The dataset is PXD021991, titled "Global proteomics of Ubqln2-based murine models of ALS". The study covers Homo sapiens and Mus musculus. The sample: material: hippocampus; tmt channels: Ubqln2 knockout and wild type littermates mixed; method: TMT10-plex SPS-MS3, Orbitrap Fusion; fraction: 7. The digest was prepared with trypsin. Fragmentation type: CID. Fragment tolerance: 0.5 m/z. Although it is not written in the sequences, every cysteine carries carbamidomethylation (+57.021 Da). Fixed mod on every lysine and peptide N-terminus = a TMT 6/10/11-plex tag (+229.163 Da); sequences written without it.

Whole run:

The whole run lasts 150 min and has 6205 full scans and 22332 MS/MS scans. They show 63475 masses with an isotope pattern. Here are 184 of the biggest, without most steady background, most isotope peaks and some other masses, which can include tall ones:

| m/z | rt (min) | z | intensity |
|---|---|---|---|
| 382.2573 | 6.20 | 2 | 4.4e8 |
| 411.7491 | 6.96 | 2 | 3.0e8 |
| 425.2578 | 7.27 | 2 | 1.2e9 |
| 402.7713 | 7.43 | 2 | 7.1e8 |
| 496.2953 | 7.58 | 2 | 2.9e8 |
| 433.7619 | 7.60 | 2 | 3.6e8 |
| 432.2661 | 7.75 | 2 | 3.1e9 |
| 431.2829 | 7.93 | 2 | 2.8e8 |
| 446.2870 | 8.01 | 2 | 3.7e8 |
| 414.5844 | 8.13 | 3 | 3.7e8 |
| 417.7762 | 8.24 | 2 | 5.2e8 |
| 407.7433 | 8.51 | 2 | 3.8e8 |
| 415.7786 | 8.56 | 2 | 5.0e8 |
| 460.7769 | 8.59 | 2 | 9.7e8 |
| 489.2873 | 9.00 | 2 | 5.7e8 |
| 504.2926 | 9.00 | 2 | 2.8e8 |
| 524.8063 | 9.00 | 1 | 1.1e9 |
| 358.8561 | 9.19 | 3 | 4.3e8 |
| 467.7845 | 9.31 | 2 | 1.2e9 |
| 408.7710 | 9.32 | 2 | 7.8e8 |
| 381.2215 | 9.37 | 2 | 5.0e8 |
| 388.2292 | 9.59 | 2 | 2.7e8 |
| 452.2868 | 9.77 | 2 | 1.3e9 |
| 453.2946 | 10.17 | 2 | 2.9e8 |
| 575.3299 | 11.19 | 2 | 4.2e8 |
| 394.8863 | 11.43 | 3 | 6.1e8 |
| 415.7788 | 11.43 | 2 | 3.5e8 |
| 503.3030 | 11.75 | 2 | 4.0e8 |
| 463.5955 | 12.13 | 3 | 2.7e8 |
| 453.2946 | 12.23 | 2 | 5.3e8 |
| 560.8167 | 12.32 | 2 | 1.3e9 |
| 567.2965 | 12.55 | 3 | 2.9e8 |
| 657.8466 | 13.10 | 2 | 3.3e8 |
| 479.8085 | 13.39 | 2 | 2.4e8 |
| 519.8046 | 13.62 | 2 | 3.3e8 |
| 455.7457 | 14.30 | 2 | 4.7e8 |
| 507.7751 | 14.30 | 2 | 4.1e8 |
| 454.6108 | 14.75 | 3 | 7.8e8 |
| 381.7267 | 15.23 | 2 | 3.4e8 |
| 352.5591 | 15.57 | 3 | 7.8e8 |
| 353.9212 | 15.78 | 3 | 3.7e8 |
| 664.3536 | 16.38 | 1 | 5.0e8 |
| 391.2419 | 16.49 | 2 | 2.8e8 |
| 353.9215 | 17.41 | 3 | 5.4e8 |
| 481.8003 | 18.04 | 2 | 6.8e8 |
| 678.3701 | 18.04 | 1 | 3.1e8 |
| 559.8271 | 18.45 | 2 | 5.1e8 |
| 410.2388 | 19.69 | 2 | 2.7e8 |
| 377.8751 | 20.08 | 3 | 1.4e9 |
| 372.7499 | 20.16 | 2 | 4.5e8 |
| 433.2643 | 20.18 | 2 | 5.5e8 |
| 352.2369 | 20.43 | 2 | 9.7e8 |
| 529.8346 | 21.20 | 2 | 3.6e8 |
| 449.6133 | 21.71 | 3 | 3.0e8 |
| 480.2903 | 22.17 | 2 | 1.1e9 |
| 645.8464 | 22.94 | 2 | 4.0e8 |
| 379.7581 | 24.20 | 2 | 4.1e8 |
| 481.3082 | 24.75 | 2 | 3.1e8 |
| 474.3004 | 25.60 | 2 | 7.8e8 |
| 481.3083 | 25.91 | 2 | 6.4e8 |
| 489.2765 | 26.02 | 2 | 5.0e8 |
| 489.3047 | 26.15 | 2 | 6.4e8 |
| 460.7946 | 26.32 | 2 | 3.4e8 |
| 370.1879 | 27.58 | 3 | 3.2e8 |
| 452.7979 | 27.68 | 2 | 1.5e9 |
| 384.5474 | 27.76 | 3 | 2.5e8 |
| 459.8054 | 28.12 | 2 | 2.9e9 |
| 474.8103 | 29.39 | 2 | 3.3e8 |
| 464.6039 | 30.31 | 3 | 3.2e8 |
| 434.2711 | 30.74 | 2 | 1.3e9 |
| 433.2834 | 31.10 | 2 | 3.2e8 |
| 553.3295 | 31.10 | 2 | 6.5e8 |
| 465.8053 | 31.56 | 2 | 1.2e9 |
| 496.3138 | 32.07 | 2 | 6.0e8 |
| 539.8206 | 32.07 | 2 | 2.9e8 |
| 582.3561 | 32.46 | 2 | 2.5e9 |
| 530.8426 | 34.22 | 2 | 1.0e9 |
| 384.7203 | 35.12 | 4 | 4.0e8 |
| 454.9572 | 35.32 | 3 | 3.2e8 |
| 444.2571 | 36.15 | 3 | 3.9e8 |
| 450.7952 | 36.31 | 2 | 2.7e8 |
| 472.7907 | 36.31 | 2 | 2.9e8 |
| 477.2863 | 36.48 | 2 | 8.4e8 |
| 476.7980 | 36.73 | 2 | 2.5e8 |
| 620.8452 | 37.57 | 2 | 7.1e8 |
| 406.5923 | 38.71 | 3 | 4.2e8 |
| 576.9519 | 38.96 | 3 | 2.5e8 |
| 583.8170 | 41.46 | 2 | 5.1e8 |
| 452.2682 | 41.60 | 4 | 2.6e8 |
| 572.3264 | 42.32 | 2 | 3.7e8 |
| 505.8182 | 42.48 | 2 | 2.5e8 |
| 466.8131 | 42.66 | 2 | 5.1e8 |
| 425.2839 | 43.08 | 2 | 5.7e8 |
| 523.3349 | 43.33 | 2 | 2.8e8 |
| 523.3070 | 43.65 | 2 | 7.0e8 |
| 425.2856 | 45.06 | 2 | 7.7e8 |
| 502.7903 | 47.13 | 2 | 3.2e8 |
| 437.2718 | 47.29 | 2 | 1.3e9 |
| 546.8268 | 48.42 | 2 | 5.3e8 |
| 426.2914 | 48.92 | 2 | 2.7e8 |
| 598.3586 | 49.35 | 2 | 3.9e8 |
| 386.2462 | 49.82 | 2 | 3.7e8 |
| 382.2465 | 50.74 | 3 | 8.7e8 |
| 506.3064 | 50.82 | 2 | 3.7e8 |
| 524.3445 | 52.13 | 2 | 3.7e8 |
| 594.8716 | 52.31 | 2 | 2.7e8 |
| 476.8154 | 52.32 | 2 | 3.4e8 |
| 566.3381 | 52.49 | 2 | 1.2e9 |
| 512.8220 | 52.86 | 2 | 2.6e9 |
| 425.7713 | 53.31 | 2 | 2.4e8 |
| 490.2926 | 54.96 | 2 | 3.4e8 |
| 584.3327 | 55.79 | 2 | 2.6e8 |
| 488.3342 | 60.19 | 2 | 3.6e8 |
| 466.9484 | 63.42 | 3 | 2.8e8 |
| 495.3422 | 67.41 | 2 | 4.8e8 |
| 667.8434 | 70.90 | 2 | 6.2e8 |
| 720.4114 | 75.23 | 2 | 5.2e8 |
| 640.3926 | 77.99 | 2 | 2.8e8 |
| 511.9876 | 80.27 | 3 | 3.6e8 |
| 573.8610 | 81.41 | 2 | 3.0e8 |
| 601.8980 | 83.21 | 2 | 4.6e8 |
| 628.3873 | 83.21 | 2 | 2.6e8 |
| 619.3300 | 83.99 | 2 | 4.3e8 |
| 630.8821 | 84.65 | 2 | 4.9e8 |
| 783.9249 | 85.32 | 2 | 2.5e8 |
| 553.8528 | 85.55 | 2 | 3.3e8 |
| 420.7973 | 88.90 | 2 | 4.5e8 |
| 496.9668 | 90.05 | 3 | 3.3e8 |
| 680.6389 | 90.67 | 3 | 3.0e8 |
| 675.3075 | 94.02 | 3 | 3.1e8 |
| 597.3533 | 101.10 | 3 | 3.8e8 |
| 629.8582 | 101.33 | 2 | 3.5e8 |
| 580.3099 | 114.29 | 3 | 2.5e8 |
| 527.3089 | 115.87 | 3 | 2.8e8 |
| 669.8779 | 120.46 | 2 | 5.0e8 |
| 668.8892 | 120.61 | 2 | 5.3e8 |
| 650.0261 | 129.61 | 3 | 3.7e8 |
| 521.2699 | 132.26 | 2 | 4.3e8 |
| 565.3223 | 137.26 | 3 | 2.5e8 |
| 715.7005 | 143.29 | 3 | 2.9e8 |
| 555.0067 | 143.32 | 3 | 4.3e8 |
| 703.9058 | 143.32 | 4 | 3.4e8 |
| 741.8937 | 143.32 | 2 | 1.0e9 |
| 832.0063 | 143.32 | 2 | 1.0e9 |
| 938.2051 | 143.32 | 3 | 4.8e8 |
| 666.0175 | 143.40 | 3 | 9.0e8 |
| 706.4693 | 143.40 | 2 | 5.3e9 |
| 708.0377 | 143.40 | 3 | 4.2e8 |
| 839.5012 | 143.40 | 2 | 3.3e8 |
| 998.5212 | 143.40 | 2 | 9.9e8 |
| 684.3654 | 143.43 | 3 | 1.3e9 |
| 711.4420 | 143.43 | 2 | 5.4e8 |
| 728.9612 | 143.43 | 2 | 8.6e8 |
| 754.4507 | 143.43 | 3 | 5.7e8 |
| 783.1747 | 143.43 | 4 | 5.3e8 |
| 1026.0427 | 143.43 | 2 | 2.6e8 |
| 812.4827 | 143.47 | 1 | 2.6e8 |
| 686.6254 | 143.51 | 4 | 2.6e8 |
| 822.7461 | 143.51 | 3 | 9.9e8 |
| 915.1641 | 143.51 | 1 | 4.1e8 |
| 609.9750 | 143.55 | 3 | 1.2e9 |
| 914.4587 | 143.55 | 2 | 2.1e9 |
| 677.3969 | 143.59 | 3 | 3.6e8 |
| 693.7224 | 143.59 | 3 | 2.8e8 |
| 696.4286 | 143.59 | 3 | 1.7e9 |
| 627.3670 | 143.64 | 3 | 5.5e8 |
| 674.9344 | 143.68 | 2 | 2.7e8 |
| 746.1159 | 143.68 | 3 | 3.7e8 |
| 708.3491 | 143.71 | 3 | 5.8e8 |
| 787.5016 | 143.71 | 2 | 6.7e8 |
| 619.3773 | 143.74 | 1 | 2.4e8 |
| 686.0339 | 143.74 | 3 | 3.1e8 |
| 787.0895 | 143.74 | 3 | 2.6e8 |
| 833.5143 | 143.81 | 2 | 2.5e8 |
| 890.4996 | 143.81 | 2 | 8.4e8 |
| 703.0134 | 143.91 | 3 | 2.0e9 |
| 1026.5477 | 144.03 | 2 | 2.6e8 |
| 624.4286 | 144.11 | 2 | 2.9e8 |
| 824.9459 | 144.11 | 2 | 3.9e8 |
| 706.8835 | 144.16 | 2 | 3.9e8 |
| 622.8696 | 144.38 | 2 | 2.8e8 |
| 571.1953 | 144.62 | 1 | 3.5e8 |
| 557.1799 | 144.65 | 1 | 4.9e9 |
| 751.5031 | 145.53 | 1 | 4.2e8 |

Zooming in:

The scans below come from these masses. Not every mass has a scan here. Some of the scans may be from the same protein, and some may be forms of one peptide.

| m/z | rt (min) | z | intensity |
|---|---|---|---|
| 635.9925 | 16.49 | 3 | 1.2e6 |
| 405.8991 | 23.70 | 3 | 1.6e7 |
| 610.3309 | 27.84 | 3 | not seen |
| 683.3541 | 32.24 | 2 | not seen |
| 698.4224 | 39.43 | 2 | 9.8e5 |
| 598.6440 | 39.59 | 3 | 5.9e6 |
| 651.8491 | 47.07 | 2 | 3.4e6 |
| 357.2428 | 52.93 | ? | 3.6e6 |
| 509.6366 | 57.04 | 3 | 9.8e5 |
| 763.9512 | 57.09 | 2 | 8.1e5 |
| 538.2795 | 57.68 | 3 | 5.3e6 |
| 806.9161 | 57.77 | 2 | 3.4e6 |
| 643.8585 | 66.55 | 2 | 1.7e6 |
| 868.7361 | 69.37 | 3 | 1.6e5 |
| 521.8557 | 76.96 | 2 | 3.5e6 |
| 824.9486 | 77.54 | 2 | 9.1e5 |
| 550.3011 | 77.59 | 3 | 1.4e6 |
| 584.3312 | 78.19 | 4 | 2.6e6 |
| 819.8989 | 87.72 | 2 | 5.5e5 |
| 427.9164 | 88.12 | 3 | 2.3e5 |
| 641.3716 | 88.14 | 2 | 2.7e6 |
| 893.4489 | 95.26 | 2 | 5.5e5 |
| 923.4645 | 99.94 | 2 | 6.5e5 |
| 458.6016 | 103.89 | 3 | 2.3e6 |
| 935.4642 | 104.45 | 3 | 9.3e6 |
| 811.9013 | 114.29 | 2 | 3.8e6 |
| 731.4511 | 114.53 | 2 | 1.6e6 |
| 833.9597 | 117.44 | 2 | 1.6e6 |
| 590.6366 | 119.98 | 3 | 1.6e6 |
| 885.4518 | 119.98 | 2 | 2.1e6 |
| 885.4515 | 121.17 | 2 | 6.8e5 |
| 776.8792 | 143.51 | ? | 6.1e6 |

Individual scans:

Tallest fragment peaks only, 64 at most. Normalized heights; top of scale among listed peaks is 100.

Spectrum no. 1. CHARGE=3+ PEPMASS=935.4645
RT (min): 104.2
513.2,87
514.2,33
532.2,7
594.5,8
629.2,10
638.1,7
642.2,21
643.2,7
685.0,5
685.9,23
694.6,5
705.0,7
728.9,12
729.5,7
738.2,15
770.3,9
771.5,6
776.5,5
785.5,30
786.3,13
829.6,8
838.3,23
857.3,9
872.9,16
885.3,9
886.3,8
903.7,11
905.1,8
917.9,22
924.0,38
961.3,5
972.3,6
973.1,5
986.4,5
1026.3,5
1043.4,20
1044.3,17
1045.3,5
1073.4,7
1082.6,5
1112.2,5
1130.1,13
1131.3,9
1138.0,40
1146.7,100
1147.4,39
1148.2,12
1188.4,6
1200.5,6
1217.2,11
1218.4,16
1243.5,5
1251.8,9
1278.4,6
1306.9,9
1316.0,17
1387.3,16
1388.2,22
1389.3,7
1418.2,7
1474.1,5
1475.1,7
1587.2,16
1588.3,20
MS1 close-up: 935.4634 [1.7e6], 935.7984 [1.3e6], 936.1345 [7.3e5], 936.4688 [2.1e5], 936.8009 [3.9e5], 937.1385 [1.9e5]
Assignments:
513.2	y4
642.2	y5 +E
770.3	y6 +Q
885.3	y7 +D
986.4	y8 +T
1043.4	y9 +G
532.2	b3 +TNS
629.2	b4 +P
857.3	b6 +DL
972.3	b7 +D
738.2	b12 2+
838.3	b14 2+ +LS
1146.7	b20 2+
1251.8	b22 2+ +PL
1316.0	b23 2+ +Q
1026.3	y9-NH3
1200.5	y11-NH3
728.9	b12-H2O 2+
785.5	b13-H2O 2+
1138.0	b20-H2O 2+ or b20-NH3 2+
514.2	y4 isotope
643.2	y5 isotope
Peptide call: TNSPDLDSQSLSLSSGTDQEPLQR - confident, 99%
Protein: Actin-binding LIM protein 2 (Ablim2, Q8BL65)

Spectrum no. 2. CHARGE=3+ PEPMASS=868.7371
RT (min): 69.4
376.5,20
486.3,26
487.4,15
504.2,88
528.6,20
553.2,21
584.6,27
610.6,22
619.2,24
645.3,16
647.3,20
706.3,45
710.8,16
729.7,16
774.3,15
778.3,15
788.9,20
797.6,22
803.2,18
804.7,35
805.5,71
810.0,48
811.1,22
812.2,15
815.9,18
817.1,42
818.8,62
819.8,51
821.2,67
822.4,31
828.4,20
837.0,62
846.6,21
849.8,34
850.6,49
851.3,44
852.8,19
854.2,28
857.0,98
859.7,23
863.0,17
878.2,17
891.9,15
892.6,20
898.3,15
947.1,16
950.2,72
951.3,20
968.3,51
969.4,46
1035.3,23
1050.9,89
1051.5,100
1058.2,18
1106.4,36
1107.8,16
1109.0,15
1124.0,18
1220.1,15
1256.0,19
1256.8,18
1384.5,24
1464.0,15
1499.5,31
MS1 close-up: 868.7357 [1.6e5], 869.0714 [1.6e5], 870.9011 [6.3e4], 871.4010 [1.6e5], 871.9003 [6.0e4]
Assignments:
504.2	y2 +QK
619.2	y3 +D
706.3	y4 +S
821.2	y5 +D
968.3	y6 +F
553.2	y7 2+ +H
610.6	y8 2+ +D
710.8	y10 2+ +AE
854.2	y13 2+ +GTE
898.3	y14 2+ +S
1058.2	y17 2+ +SAY
1107.8	y18 2+ +V
647.3	b4
1384.5	b11
1499.5	b12 +D
818.8	b13 2+ +H
892.6	b14 2+ +F
950.2	b15 2+ +D
1050.9	b17 2+ +SD
486.3	y2-H2O
803.2	y5-H2O
863.0	precursor-H2O 3+
822.4	y5 isotope
Peptide call: CVSAYSGTEAEDHFDSDQK - confident, 99%
Protein: Hormone-sensitive lipase (Lipe, P54310)

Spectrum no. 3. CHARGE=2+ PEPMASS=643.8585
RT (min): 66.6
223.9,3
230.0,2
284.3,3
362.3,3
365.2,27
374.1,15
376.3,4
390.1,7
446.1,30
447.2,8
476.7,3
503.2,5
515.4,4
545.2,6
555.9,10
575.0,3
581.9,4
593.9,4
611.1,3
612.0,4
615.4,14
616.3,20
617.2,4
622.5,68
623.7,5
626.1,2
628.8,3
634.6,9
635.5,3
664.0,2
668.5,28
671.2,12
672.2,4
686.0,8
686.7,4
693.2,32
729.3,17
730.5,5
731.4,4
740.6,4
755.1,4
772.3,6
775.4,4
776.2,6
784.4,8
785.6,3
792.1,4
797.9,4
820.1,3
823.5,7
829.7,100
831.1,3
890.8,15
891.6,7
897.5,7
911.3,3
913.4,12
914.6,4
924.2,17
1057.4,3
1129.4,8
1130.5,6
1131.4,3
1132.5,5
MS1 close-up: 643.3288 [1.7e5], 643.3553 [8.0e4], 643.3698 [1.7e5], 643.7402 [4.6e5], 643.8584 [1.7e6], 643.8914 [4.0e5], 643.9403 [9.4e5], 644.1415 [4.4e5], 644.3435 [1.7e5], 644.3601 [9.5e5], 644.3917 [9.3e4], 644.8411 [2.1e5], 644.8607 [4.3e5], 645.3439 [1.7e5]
Assignments:
374.1	y4
671.2	y7 +PAE
897.5	y9 +LL
390.1	b1 +C
616.3	b3 +LL
913.4	b6 +PAE
784.4	b5 or y8
634.6	precursor-H2O 2+
617.2	b3 isotope
672.2	y7 isotope
Peptide call: CLLPAEAGAR - probable, 90%
Protein: Guanine nucleotide-binding protein subunit alpha-12 (Gna12, P27600)

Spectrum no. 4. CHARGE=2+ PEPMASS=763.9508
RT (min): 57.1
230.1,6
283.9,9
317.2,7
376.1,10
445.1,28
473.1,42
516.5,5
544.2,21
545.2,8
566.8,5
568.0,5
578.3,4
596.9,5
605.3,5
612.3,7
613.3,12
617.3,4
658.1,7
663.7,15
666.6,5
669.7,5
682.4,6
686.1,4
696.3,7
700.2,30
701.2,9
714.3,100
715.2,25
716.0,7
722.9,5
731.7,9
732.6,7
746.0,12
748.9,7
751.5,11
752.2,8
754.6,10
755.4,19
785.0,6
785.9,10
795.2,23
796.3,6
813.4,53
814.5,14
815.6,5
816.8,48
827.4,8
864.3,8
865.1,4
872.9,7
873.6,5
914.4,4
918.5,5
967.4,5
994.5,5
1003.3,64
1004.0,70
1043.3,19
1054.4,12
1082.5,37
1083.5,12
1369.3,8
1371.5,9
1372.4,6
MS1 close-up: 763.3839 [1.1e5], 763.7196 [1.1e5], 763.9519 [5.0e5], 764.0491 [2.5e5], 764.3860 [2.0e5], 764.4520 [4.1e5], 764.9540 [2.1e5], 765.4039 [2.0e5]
Assignments:
376.1	y1 +K
473.1	y2 +P
617.3	y4 +GS
714.3	y5 +P
827.4	y6 +I
914.4	y7 +S
1082.5	y9 +PA
317.2	b1 +S
445.1	b2 +Q
613.3	b4 +PA
700.2	b5 +S
813.4	b6 +I
1054.4	b9 +PGS
696.3	y5-H2O
682.4	b5-H2O
754.6	precursor-H2O 2+
701.2	b5 isotope
715.2	y5 isotope
814.5	b6 isotope
1083.5	y9 isotope
Peptide call: SQPASIPGSPK - confident, 99%
Protein: Pleckstrin homology-like domain family B member 1 (Phldb1, Q6PDH0)

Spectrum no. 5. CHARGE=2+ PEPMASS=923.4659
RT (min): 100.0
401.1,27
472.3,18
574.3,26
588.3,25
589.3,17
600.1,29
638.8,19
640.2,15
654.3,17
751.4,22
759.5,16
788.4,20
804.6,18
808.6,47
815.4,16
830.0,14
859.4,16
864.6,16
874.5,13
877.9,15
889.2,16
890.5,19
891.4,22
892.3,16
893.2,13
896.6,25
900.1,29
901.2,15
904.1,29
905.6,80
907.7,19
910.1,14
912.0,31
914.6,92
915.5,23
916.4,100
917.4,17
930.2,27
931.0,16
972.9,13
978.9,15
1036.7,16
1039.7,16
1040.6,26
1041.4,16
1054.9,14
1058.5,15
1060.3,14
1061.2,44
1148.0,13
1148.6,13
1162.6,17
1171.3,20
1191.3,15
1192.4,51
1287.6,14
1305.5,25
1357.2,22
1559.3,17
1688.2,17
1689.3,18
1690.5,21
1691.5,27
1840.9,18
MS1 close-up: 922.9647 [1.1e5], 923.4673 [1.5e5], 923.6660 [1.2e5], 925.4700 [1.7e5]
Assignments:
788.4	y5
859.4	y6 +A
916.4	y7 +G
1559.3	y13
401.1	b2 +GN
472.3	b3 +A
600.1	b4 +Q
815.4	b6 +NT
930.2	b7 +D
1058.5	b9 +GA
1171.3	b10 +I
1041.4	b9-NH3
914.6	precursor-H2O 2+
917.4	y7 isotope
Peptide call: GNAQNTDGAIWQWR - confident, 99%
Protein: E3 ubiquitin-protein ligase TRIP12 (Trip12, G5E870)

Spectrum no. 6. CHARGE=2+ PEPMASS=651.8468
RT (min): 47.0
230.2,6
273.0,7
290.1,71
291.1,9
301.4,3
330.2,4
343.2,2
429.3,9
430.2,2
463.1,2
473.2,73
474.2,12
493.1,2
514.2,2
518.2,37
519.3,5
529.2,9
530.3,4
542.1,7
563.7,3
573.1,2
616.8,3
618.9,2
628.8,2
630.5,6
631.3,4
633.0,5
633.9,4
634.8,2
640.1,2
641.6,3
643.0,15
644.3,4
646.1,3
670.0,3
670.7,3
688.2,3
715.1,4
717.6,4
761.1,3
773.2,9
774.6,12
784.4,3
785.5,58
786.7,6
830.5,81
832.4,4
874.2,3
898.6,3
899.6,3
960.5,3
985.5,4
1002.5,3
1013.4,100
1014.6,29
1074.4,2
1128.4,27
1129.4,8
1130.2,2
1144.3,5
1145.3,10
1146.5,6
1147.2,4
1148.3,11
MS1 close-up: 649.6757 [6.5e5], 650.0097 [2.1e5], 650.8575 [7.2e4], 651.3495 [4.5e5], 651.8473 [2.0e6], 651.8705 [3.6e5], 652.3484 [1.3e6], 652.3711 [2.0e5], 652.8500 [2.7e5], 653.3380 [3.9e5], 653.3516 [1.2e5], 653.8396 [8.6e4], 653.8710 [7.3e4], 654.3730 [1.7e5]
Assignments:
290.1	y2 +DR
518.2	y4 +LN[+0.9840]
1002.5	y8
429.3	b2 +AQ
785.5	b5 +LQD
898.6	b6 +L
1013.4	b7 +N[+0.9840]
1128.4	b8 +D
514.2	a3
643.0	precursor-H2O 2+
430.2	b2 isotope
519.3	y4 isotope
1129.4	b8 isotope
Peptide call: AQLQDLN[+0.9840]DR - confident, 99%
Protein: Neurofilament light polypeptide (Nefl, P08551)

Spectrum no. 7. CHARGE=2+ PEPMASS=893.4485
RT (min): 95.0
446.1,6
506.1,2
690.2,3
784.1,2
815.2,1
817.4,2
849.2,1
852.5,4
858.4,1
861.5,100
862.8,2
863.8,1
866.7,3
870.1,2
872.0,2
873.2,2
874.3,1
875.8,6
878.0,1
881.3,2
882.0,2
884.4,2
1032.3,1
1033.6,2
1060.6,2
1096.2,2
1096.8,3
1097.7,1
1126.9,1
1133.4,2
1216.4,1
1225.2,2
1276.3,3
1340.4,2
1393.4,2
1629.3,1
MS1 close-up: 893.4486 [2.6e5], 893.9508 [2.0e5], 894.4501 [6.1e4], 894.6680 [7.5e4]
Assignments:
446.1	y4
690.2	y6 +ED
884.4	precursor-H2O 2+
Peptide call: YLM[+15.9949]AGISDEDSLAR - probable, 90%
Protein: 1-phosphatidylinositol 4,5-bisphosphate phosphodiesterase eta-2 (Plch2, A2AP18)

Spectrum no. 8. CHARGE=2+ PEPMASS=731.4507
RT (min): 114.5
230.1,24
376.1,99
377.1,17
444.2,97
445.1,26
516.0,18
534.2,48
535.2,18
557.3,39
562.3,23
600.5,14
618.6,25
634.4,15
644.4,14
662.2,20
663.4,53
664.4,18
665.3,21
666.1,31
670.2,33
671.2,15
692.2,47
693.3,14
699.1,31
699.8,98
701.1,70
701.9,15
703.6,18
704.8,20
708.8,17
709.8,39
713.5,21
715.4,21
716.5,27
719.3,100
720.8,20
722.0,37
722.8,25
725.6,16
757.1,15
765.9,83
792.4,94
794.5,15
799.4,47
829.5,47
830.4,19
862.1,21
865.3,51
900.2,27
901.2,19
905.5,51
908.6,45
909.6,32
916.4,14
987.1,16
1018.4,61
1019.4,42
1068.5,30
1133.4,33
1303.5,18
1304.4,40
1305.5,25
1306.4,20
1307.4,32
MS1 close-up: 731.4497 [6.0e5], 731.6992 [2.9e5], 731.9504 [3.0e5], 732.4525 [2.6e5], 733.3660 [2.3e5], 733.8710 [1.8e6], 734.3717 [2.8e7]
Assignments:
376.1	y1 +K
562.3	y3 +SV
663.4	y4 +T
792.4	y5 +E
905.5	y6 +I
1018.4	y7 +I
1133.4	y8 +D
444.2	b2 +VD
557.3	b3 +I
670.2	b4 +I
799.4	b5 +E
1068.5	b8-H2O
722.0	precursor-H2O 2+
377.1	y1 isotope
445.1	b2 isotope
664.4	y4 isotope
671.2	b4 isotope
1019.4	y7 isotope
Peptide call: VDIIETSVK - confident, 99%
Protein: Elongator complex protein 1 (Elp1, Q7TT37)

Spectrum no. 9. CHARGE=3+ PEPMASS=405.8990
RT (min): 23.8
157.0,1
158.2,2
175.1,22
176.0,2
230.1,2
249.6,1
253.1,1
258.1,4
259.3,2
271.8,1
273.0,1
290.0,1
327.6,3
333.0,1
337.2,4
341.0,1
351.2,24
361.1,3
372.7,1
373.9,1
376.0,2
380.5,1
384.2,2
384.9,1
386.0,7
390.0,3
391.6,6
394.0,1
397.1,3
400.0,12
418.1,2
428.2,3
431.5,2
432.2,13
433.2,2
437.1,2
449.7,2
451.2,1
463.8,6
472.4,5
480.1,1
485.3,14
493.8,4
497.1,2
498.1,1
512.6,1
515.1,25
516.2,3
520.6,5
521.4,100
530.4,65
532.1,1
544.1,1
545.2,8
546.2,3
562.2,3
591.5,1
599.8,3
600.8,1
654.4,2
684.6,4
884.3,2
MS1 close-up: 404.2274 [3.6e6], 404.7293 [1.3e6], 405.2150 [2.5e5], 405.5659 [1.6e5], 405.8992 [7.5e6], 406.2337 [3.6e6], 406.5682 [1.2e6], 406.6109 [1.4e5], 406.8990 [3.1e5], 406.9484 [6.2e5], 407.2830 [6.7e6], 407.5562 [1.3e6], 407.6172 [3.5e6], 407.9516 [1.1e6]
Assignments:
175.1	y1 +R
515.1	y4 +PQD
258.1	y4 2+
428.2	y7 2+ +AIR
361.1	b1 +M
432.2	b2 +A
545.2	b3 +I
351.2	b4 2+ +R
463.8	b6 2+ +PQ
521.4	b7 2+ +D
433.2	b2 isotope
516.2	y4 isotope
546.2	b3 isotope
Peptide call: MAIRPQDR - confident, 99%
Protein: Receptor-type tyrosine-protein phosphatase N2 (Ptprn2, P80560)

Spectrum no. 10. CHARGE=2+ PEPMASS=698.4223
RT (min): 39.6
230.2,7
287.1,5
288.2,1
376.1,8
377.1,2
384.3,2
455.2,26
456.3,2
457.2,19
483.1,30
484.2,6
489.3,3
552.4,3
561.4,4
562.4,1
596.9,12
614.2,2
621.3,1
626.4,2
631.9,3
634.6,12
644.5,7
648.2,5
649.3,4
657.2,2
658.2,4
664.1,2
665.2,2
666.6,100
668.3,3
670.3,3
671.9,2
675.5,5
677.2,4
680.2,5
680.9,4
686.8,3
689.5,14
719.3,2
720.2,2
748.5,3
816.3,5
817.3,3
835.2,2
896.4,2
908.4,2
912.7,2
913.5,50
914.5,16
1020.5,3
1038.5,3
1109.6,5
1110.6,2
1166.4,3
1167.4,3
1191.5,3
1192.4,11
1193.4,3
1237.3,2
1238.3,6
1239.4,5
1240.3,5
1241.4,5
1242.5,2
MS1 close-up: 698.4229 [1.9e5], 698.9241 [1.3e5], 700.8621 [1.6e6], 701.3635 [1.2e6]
Assignments:
376.1	y1 +K
561.4	y3 +GQ
648.2	y4 +S
719.3	y5 +A
816.3	y6 +P
913.5	y7 +P
457.2	y7 2+
1109.6	y9 +PV
287.1	b1 +G
483.1	b3 +PV
677.2	b5 +PP
748.5	b6 +A
835.2	b7 +S
1020.5	b9 +GQ
455.2	a3
552.4	a4
689.5	precursor-H2O 2+
377.1	y1 isotope
484.2	b3 isotope
914.5	y7 isotope
1110.6	y9 isotope
Peptide call: GPVPPASGQK - confident, 99%
Protein: Tubulin polyglutamylase complex subunit 2 (Tpgs2, Q66JT5)

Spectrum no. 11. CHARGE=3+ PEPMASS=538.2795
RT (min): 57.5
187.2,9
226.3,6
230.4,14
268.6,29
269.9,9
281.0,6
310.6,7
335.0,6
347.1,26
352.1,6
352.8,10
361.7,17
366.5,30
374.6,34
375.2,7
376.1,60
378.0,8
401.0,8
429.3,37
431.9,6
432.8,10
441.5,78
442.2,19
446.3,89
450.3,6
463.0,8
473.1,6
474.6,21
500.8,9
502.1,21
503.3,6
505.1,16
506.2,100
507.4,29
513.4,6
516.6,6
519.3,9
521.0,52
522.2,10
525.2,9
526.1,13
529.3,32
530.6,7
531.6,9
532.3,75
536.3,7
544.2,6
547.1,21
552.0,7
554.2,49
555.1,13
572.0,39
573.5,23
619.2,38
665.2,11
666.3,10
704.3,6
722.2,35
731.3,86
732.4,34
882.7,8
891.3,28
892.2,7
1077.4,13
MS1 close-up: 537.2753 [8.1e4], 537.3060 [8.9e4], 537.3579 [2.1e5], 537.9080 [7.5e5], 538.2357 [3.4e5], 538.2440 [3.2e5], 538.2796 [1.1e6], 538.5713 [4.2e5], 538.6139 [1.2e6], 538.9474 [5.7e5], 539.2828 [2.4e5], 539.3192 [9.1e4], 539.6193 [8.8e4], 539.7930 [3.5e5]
Assignments:
376.1	y1 +K
536.3	y2 +C
268.6	y2 2+
665.2	y3 +E
722.2	y4 +G
361.7	y4 2+
441.5	y5 2+ +C
554.2	y7 2+ +PQ
506.2	b2 +YI
731.3	b4 +PQ
366.5	b4 2+
891.3	b5 +C
446.3	b5 2+
474.6	b6 2+ +G
1077.4	b7 +E
619.2	b8 2+ +C
704.3	y4-H2O
352.8	y4-H2O 2+
432.8	y5-H2O 2+
532.3	precursor-H2O 3+
507.4	b2 isotope
732.4	b4 isotope
892.2	b5 isotope
Peptide call: YIPQCGECK - confident, 99%
Protein: Alcohol dehydrogenase class-3 (Adh5, P28474)

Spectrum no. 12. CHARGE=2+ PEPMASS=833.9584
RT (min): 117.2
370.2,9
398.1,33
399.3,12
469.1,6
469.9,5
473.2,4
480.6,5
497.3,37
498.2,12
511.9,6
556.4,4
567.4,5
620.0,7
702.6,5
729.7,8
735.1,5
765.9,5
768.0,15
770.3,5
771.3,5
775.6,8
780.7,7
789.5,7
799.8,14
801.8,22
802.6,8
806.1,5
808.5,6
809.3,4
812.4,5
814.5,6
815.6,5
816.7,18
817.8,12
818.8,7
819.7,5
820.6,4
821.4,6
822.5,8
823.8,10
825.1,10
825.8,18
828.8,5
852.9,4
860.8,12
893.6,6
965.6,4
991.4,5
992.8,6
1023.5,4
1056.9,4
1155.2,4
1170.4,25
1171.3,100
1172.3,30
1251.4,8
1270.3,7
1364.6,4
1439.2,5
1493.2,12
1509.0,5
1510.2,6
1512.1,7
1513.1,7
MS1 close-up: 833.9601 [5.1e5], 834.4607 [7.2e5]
Assignments: none
Peptide call: no peptide assigned

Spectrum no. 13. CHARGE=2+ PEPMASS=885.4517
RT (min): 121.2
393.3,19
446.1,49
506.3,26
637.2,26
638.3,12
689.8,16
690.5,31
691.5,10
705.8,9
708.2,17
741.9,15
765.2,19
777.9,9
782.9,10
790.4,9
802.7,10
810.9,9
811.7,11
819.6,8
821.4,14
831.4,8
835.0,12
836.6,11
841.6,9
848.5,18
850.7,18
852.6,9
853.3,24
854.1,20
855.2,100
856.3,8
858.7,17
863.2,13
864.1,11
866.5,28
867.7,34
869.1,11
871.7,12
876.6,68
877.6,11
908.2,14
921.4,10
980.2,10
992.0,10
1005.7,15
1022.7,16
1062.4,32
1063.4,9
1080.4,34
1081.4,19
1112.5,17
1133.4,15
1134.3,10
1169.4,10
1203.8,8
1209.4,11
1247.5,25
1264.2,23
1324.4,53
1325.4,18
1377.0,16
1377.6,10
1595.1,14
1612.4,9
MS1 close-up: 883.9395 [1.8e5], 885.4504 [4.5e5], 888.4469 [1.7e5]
Assignments:
446.1	y4
1062.4	y10
1133.4	y11 +A
1377.6	y13 +LM
393.3	b1 +Y
506.3	b2 +L
637.2	b3 +M
708.2	b4 +A
765.2	b5 +G
1080.4	b8 +ISD
1209.4	b9 +E
1324.4	b10 +D
1247.5	y12-NH3
690.5	y6 or b4-H2O
876.6	precursor-H2O 2+
638.3	b3 isotope
1063.4	y10 isotope
1081.4	b8 isotope
1134.3	y11 isotope
1325.4	b10 isotope
Peptide call: YLMAGISDEDSLAR - confident, 99%
Protein: 1-phosphatidylinositol 4,5-bisphosphate phosphodiesterase eta-2 (Plch2, A2AP18)

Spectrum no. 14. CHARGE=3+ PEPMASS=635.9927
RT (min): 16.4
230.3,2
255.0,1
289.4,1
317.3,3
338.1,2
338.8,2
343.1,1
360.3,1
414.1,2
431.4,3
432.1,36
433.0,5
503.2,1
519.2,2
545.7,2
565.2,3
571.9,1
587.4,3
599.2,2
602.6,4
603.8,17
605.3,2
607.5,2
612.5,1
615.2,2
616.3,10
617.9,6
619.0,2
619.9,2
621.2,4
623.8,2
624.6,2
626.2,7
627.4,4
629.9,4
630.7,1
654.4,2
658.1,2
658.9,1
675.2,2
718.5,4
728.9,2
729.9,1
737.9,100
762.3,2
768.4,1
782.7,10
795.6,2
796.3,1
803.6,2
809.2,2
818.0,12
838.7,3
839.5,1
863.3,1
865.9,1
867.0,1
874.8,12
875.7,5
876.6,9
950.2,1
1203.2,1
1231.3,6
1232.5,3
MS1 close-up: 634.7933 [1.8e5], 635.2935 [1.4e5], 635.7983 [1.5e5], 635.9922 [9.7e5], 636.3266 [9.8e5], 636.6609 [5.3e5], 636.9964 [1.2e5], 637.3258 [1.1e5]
Assignments:
599.2	y5
762.3	y6 +Y
1231.3	y11
616.3	y11 2+
737.9	y13 2+ +SR
795.6	y14 2+ +D
317.3	b1 +S
338.1	b4 2+ +DSR
718.5	b11 2+
782.7	b12 2+ +Q
818.0	b13 2+ +A
658.1	b4-NH3
432.1	b2 or y7 2+
629.9	precursor-H2O 3+
658.9	b4-NH3 isotope
1232.5	y11 isotope
Peptide call: SDSRPPSSTYQQAPR - confident, 99%
Protein: Actin-binding LIM protein 2 (Ablim2, Q8BL65)

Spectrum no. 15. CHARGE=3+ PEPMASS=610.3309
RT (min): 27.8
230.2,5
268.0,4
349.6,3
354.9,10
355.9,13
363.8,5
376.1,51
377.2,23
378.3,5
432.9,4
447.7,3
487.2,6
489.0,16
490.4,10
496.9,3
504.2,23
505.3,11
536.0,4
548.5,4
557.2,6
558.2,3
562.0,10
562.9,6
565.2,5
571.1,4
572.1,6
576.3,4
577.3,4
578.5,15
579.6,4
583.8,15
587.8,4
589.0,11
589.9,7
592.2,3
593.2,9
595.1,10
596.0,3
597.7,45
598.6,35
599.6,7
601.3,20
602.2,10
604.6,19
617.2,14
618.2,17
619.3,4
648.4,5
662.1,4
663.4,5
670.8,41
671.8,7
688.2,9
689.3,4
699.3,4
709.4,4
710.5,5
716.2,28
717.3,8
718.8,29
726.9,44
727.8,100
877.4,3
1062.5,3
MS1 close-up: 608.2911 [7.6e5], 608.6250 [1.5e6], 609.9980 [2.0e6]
Assignments: none
Peptide call: not identified

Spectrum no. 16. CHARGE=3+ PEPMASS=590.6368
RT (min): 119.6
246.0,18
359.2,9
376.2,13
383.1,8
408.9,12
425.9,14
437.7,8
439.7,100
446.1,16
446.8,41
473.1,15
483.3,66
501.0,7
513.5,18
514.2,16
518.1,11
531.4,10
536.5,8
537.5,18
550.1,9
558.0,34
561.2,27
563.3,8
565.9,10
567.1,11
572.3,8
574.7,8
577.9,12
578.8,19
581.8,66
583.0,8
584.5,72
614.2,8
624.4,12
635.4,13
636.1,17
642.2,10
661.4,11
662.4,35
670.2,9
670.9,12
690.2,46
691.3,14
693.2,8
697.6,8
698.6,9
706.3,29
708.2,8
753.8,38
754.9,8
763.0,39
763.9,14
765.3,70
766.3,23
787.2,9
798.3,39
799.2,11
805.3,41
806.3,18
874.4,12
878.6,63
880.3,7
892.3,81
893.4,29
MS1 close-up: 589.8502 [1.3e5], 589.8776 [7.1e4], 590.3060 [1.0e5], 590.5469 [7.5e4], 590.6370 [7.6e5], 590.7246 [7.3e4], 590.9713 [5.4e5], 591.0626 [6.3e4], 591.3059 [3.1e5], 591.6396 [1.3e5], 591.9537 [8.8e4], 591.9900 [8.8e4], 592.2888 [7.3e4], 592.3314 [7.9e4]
Same neutral mass as scan 13, at another charge, but 2 min earlier. Recurring here: that scan's b4, b5 and y4.
Assignments:
246.0	y2 +AR
359.2	y3 +L
446.1	y4 +S
561.2	y5 +D
690.2	y6 +E
805.3	y7 +D
892.3	y8 +S
446.8	y8 2+
567.1	y11 2+ +AGI
708.2	b4
765.3	b5 +G
483.3	b7 2+ +IS
706.3	b11 2+
763.0	b12 2+ +L
798.3	b13 2+ +A
753.8	b12-H2O 2+
584.5	precursor-H2O 3+
691.3	y6 isotope
766.3	b5 isotope
806.3	y7 isotope
893.4	y8 isotope
Peptide call: YLMAGISDEDSLAR - confident, 99%
Protein: 1-phosphatidylinositol 4,5-bisphosphate phosphodiesterase eta-2 (Plch2, A2AP18)

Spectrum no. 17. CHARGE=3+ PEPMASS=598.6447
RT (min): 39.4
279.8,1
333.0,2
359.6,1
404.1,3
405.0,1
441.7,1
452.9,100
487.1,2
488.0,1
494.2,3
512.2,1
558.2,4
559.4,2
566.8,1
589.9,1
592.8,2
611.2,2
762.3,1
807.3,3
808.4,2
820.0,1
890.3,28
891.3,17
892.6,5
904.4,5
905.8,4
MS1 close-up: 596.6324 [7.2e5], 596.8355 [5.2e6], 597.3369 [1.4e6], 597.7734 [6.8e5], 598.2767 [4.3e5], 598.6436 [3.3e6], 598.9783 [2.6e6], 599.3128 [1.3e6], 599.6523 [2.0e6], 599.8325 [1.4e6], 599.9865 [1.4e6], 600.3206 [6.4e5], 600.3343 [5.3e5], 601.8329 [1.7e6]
Assignments:
807.3	y7
404.1	y7 2+
904.4	y8 +P
452.9	y8 2+
487.1	b3 +GTV
558.2	b4 +A
890.3	b7 +CGD
559.4	b4 isotope
891.3	b7 isotope
Peptide call: GTVACGDPPVVEHAR - probable, 90%
Protein: Aggrecan core protein (Acan, Q61282)

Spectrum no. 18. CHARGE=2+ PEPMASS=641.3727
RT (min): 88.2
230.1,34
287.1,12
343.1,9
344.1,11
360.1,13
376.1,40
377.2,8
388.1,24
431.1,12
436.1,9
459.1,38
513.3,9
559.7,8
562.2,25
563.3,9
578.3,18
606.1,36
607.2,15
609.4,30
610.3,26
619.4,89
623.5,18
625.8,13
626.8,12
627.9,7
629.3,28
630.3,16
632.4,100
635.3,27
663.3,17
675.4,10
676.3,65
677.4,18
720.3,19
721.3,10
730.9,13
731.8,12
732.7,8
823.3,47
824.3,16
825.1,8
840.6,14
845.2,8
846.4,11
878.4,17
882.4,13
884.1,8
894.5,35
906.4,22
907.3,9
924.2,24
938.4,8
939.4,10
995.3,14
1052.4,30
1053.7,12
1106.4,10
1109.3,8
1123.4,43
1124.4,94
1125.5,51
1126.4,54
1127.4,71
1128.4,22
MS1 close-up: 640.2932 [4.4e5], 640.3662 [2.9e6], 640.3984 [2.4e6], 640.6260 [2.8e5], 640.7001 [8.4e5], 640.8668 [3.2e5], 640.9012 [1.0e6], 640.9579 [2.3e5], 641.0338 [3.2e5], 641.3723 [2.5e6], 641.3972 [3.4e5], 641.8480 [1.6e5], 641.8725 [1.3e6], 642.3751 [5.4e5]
Assignments:
376.1	y1 +K
562.2	y2 +W
619.4	y3 +G
676.3	y4 +G
823.3	y5 +F
894.5	y6 +A
287.1	b1 +G
388.1	b2 +T
459.1	b3 +A
606.1	b4 +F
663.3	b5 +G
720.3	b6 +G
906.4	b7 +W
360.1	a2
431.1	a3
632.4	precursor-H2O 2+
377.2	y1 isotope
563.3	y2 isotope
607.2	b4 isotope
677.4	y4 isotope
721.3	b6 isotope
824.3	y5 isotope
907.3	b7 isotope
Peptide call: GTAFGGWK - confident, 99%
Protein: Alcohol dehydrogenase class-3 (Adh5, P28474)

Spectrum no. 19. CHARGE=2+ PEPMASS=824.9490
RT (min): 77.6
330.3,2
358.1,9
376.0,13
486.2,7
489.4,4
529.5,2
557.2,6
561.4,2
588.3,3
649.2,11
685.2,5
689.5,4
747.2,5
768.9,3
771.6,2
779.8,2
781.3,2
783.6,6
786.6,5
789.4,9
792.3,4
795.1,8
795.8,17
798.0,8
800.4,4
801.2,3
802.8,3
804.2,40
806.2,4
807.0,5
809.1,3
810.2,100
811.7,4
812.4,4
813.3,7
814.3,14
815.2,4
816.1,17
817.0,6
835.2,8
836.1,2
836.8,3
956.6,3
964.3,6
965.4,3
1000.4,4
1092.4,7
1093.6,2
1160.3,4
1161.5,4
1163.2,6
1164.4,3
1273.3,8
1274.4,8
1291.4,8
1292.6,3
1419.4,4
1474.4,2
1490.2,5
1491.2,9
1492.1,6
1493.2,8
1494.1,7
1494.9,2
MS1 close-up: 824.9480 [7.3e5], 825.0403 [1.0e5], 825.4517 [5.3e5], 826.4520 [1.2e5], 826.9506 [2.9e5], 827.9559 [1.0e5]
Assignments:
376.0	y1 +K
649.2	y3 +CI
835.2	y4 +W
964.3	y5 +E
1092.4	y6 +Q
1291.4	y8 +QA
358.1	b1 +Q
486.2	b2 +Q
557.2	b3 +A
685.2	b4 +Q
814.3	b5 +E
1000.4	b6 +W
1160.3	b7 +C
1273.3	b8 +I
815.2	b5 isotope
836.1	y4 isotope
965.4	y5 isotope
1292.6	y8 isotope
Peptide call: QQAQEWCIK - confident, 99%
Protein: Alpha- and gamma-adaptin-binding protein p34 (Aagab, Q8R2R3)

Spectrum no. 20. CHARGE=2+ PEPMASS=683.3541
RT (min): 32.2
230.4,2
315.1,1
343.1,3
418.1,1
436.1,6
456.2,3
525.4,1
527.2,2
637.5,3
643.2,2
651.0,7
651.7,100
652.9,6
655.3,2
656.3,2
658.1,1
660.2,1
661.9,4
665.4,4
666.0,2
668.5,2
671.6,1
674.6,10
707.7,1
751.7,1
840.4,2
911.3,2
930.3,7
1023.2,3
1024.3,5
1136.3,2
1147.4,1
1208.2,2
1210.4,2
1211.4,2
Assignments:
436.1	y4
1023.2	y9
343.1	b1 +I
456.2	b2 +L
527.2	b3 +A
655.3	b4 +Q
930.3	b6 +CD
315.1	a1
Peptide call: ILAQCDSSSR - confident, 99%
Protein: Isoform 8 of SH3 and multiple ankyrin repeat domains protein 3 (Shank3, Q4ACU6-9) (or a close relative)

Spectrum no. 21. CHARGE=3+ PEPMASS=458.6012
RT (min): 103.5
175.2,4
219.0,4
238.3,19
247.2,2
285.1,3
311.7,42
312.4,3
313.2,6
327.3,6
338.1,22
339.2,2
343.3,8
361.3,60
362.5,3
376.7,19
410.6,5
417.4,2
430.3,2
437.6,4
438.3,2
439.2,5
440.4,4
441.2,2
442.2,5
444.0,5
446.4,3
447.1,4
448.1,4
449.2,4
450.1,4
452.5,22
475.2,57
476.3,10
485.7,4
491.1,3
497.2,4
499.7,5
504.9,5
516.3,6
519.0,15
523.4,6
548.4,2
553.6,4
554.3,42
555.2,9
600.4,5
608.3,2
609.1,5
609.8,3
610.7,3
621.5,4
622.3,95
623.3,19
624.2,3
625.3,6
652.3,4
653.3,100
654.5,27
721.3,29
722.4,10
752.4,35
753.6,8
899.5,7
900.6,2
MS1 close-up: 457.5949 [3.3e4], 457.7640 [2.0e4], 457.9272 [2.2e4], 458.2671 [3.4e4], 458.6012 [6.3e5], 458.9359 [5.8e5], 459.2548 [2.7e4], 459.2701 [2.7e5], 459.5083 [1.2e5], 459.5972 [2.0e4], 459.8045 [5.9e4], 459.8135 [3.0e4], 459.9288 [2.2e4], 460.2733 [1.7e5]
Assignments:
175.2	y1 +R
338.1	y2 +Y
475.2	y3 +H
238.3	y3 2+
622.3	y4 +F
311.7	y4 2+
721.3	y5 +V
361.3	y5 2+
410.6	y6 2+ +V
439.2	y7 2+ +G
516.3	y9 2+ +PG
343.3	b1 +L
497.2	b3 +PG
554.3	b4 +G
653.3	b5 +V
752.4	b6 +V
376.7	b6 2+
899.5	b7 +F
519.0	b8 2+ +H
600.4	b9 2+ +Y
452.5	precursor-H2O 3+
476.3	y3 isotope
555.2	b4 isotope
623.3	y4 isotope
654.5	b5 isotope
722.4	y5 isotope
900.6	b7 isotope
Peptide call: LPGGVVFHYR - confident, 99%
Protein: Aggrecan core protein (Acan, Q61282)

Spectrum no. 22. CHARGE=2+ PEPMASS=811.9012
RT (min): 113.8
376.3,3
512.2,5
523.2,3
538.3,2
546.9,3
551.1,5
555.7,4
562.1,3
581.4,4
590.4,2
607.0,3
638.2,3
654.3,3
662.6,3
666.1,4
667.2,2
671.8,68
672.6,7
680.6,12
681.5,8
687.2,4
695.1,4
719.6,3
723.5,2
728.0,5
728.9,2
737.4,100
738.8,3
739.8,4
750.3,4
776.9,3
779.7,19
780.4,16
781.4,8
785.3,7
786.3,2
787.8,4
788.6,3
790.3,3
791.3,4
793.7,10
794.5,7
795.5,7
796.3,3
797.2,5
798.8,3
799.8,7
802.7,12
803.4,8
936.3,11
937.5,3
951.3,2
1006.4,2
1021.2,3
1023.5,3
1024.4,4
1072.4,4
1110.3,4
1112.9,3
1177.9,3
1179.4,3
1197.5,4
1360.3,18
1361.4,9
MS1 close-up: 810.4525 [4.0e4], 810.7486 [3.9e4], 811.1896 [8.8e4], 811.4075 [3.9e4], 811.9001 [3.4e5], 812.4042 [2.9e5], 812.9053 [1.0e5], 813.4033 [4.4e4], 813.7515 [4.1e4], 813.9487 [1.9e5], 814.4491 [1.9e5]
Assignments:
687.2	y6
1072.4	y10
551.1	b3 +SAY
638.2	b4 +S
695.1	b5 +G
936.3	b7 +LQ
1023.5	b8 +S
1110.3	b9 +S
1197.5	b10 +S
1360.3	b11 +Y
797.2	y7-H2O
790.3	b6-H2O
1006.4	b8-NH3
1179.4	b10-H2O
523.2	a3
780.4	a6
802.7	precursor-H2O 2+
937.5	b7 isotope
1361.4	b11 isotope
Peptide call: SAYSGLQSSSYLM - confident, 99%
Protein: Neurofilament light polypeptide (Nefl, P08551)

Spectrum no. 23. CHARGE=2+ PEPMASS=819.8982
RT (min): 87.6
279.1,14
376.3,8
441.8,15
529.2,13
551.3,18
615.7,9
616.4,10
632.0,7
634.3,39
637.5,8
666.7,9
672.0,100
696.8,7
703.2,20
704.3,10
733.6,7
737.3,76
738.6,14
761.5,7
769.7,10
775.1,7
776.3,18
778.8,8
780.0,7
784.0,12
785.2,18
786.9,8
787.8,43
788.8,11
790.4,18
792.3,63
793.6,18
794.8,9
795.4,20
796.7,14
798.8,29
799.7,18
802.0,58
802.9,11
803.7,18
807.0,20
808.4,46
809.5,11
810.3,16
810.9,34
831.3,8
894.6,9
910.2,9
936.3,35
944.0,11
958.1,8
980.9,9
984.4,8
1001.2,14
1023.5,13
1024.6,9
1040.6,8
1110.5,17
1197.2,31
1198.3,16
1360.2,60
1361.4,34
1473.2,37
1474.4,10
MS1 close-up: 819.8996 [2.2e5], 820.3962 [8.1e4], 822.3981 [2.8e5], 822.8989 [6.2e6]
Compared with scan 22, this peptide measures about 15.99 Da heavier. The peaks in common include scan 22's b3, b7, b8 and b9. Shifted by that mass: that scan's y6 to 703.2.
Assignments:
279.1	y2 +LM[+15.9949]
529.2	y4 +SY
616.4	y5 +S
703.2	y6 +S
831.3	y7 +Q
1001.2	y9 +GL
551.3	b3 +SAY
808.4	b6 +SGL
936.3	b7 +Q
1023.5	b8 +S
1110.5	b9 +S
790.4	b6-H2O
810.9	precursor-H2O 2+
704.3	y6 isotope
809.5	b6 isotope
1024.6	b8 isotope
Peptide call: SAYSGLQSSSYLM[+15.9949] - confident, 99%
Protein: Neurofilament light polypeptide (Nefl, P08551)

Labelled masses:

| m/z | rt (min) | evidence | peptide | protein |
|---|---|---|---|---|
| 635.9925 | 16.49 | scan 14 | SDSRPPSSTYQQAPR | Ablim2 |
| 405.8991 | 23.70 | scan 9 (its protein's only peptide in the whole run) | MAIRPQDR | Ptprn2 (rests on one peptide) |
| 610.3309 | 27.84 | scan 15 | no label | - |
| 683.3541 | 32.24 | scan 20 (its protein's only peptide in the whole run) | ILAQCDSSSR | Shank3 (or a close relative) (rests on one peptide) |
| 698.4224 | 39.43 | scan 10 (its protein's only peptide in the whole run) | GPVPPASGQK | Tpgs2 (rests on one peptide) |
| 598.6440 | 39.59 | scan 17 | GTVACGDPPVVEHAR | Acan |
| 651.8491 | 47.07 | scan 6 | AQLQDLN[+0.9840]DR | Nefl |
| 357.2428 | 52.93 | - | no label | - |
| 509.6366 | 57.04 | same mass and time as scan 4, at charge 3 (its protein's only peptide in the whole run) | SQPASIPGSPK | Phldb1 (rests on one peptide) |
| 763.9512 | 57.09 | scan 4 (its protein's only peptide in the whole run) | SQPASIPGSPK | Phldb1 (rests on one peptide) |
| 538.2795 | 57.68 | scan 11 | YIPQCGECK | Adh5 |
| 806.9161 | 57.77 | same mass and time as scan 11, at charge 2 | YIPQCGECK | Adh5 |
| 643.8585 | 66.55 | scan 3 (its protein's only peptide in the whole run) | CLLPAEAGAR | Gna12 (rests on one peptide) |
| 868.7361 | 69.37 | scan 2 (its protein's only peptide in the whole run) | CVSAYSGTEAEDHFDSDQK | Lipe (rests on one peptide) |
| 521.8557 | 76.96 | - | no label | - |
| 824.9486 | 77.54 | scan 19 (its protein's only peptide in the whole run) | QQAQEWCIK | Aagab (rests on one peptide) |
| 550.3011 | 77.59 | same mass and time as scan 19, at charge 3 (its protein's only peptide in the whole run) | QQAQEWCIK | Aagab (rests on one peptide) |
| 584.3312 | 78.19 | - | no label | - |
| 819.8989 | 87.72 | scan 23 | SAYSGLQSSSYLM[+15.9949] | Nefl |
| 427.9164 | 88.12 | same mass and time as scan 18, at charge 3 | GTAFGGWK | Adh5 |
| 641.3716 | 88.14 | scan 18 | GTAFGGWK | Adh5 |
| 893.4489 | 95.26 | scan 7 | YLM[+15.9949]AGISDEDSLAR | Plch2 |
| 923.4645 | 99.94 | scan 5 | GNAQNTDGAIWQWR | Trip12 |
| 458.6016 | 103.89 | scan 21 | LPGGVVFHYR | Acan |
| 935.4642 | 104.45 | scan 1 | TNSPDLDSQSLSLSSGTDQEPLQR | Ablim2 |
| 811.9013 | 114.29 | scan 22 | SAYSGLQSSSYLM | Nefl |
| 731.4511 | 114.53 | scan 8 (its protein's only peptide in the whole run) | VDIIETSVK | Elp1 (rests on one peptide) |
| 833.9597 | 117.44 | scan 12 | no label | - |
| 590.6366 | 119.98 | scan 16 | YLMAGISDEDSLAR | Plch2 |
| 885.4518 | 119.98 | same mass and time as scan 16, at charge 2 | YLMAGISDEDSLAR | Plch2 |
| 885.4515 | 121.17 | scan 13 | YLMAGISDEDSLAR | Plch2 |
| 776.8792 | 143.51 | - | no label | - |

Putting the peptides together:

- Scans 1 and 14: 2 peptides of Actin-binding LIM protein 2 (Ablim2, Q8BL65). These scans cover residues 405-419 and 475-498 of its 612 residues.
- Scans 6, 22 and 23: 2 peptides of Neurofilament light polypeptide (Nefl, P08551). These scans cover residues 92-100 and 423-435 of its 543 residues.
- Scans 11 and 18: 2 peptides of Alcohol dehydrogenase class-3 (Adh5, P28474). These scans cover residues 93-101 and 316-323 of its 374 residues.
- Scans 17 and 21: 2 peptides of Aggrecan core protein (Acan, Q61282). These scans cover residues 483-492 and 2045-2059 of its 2132 residues.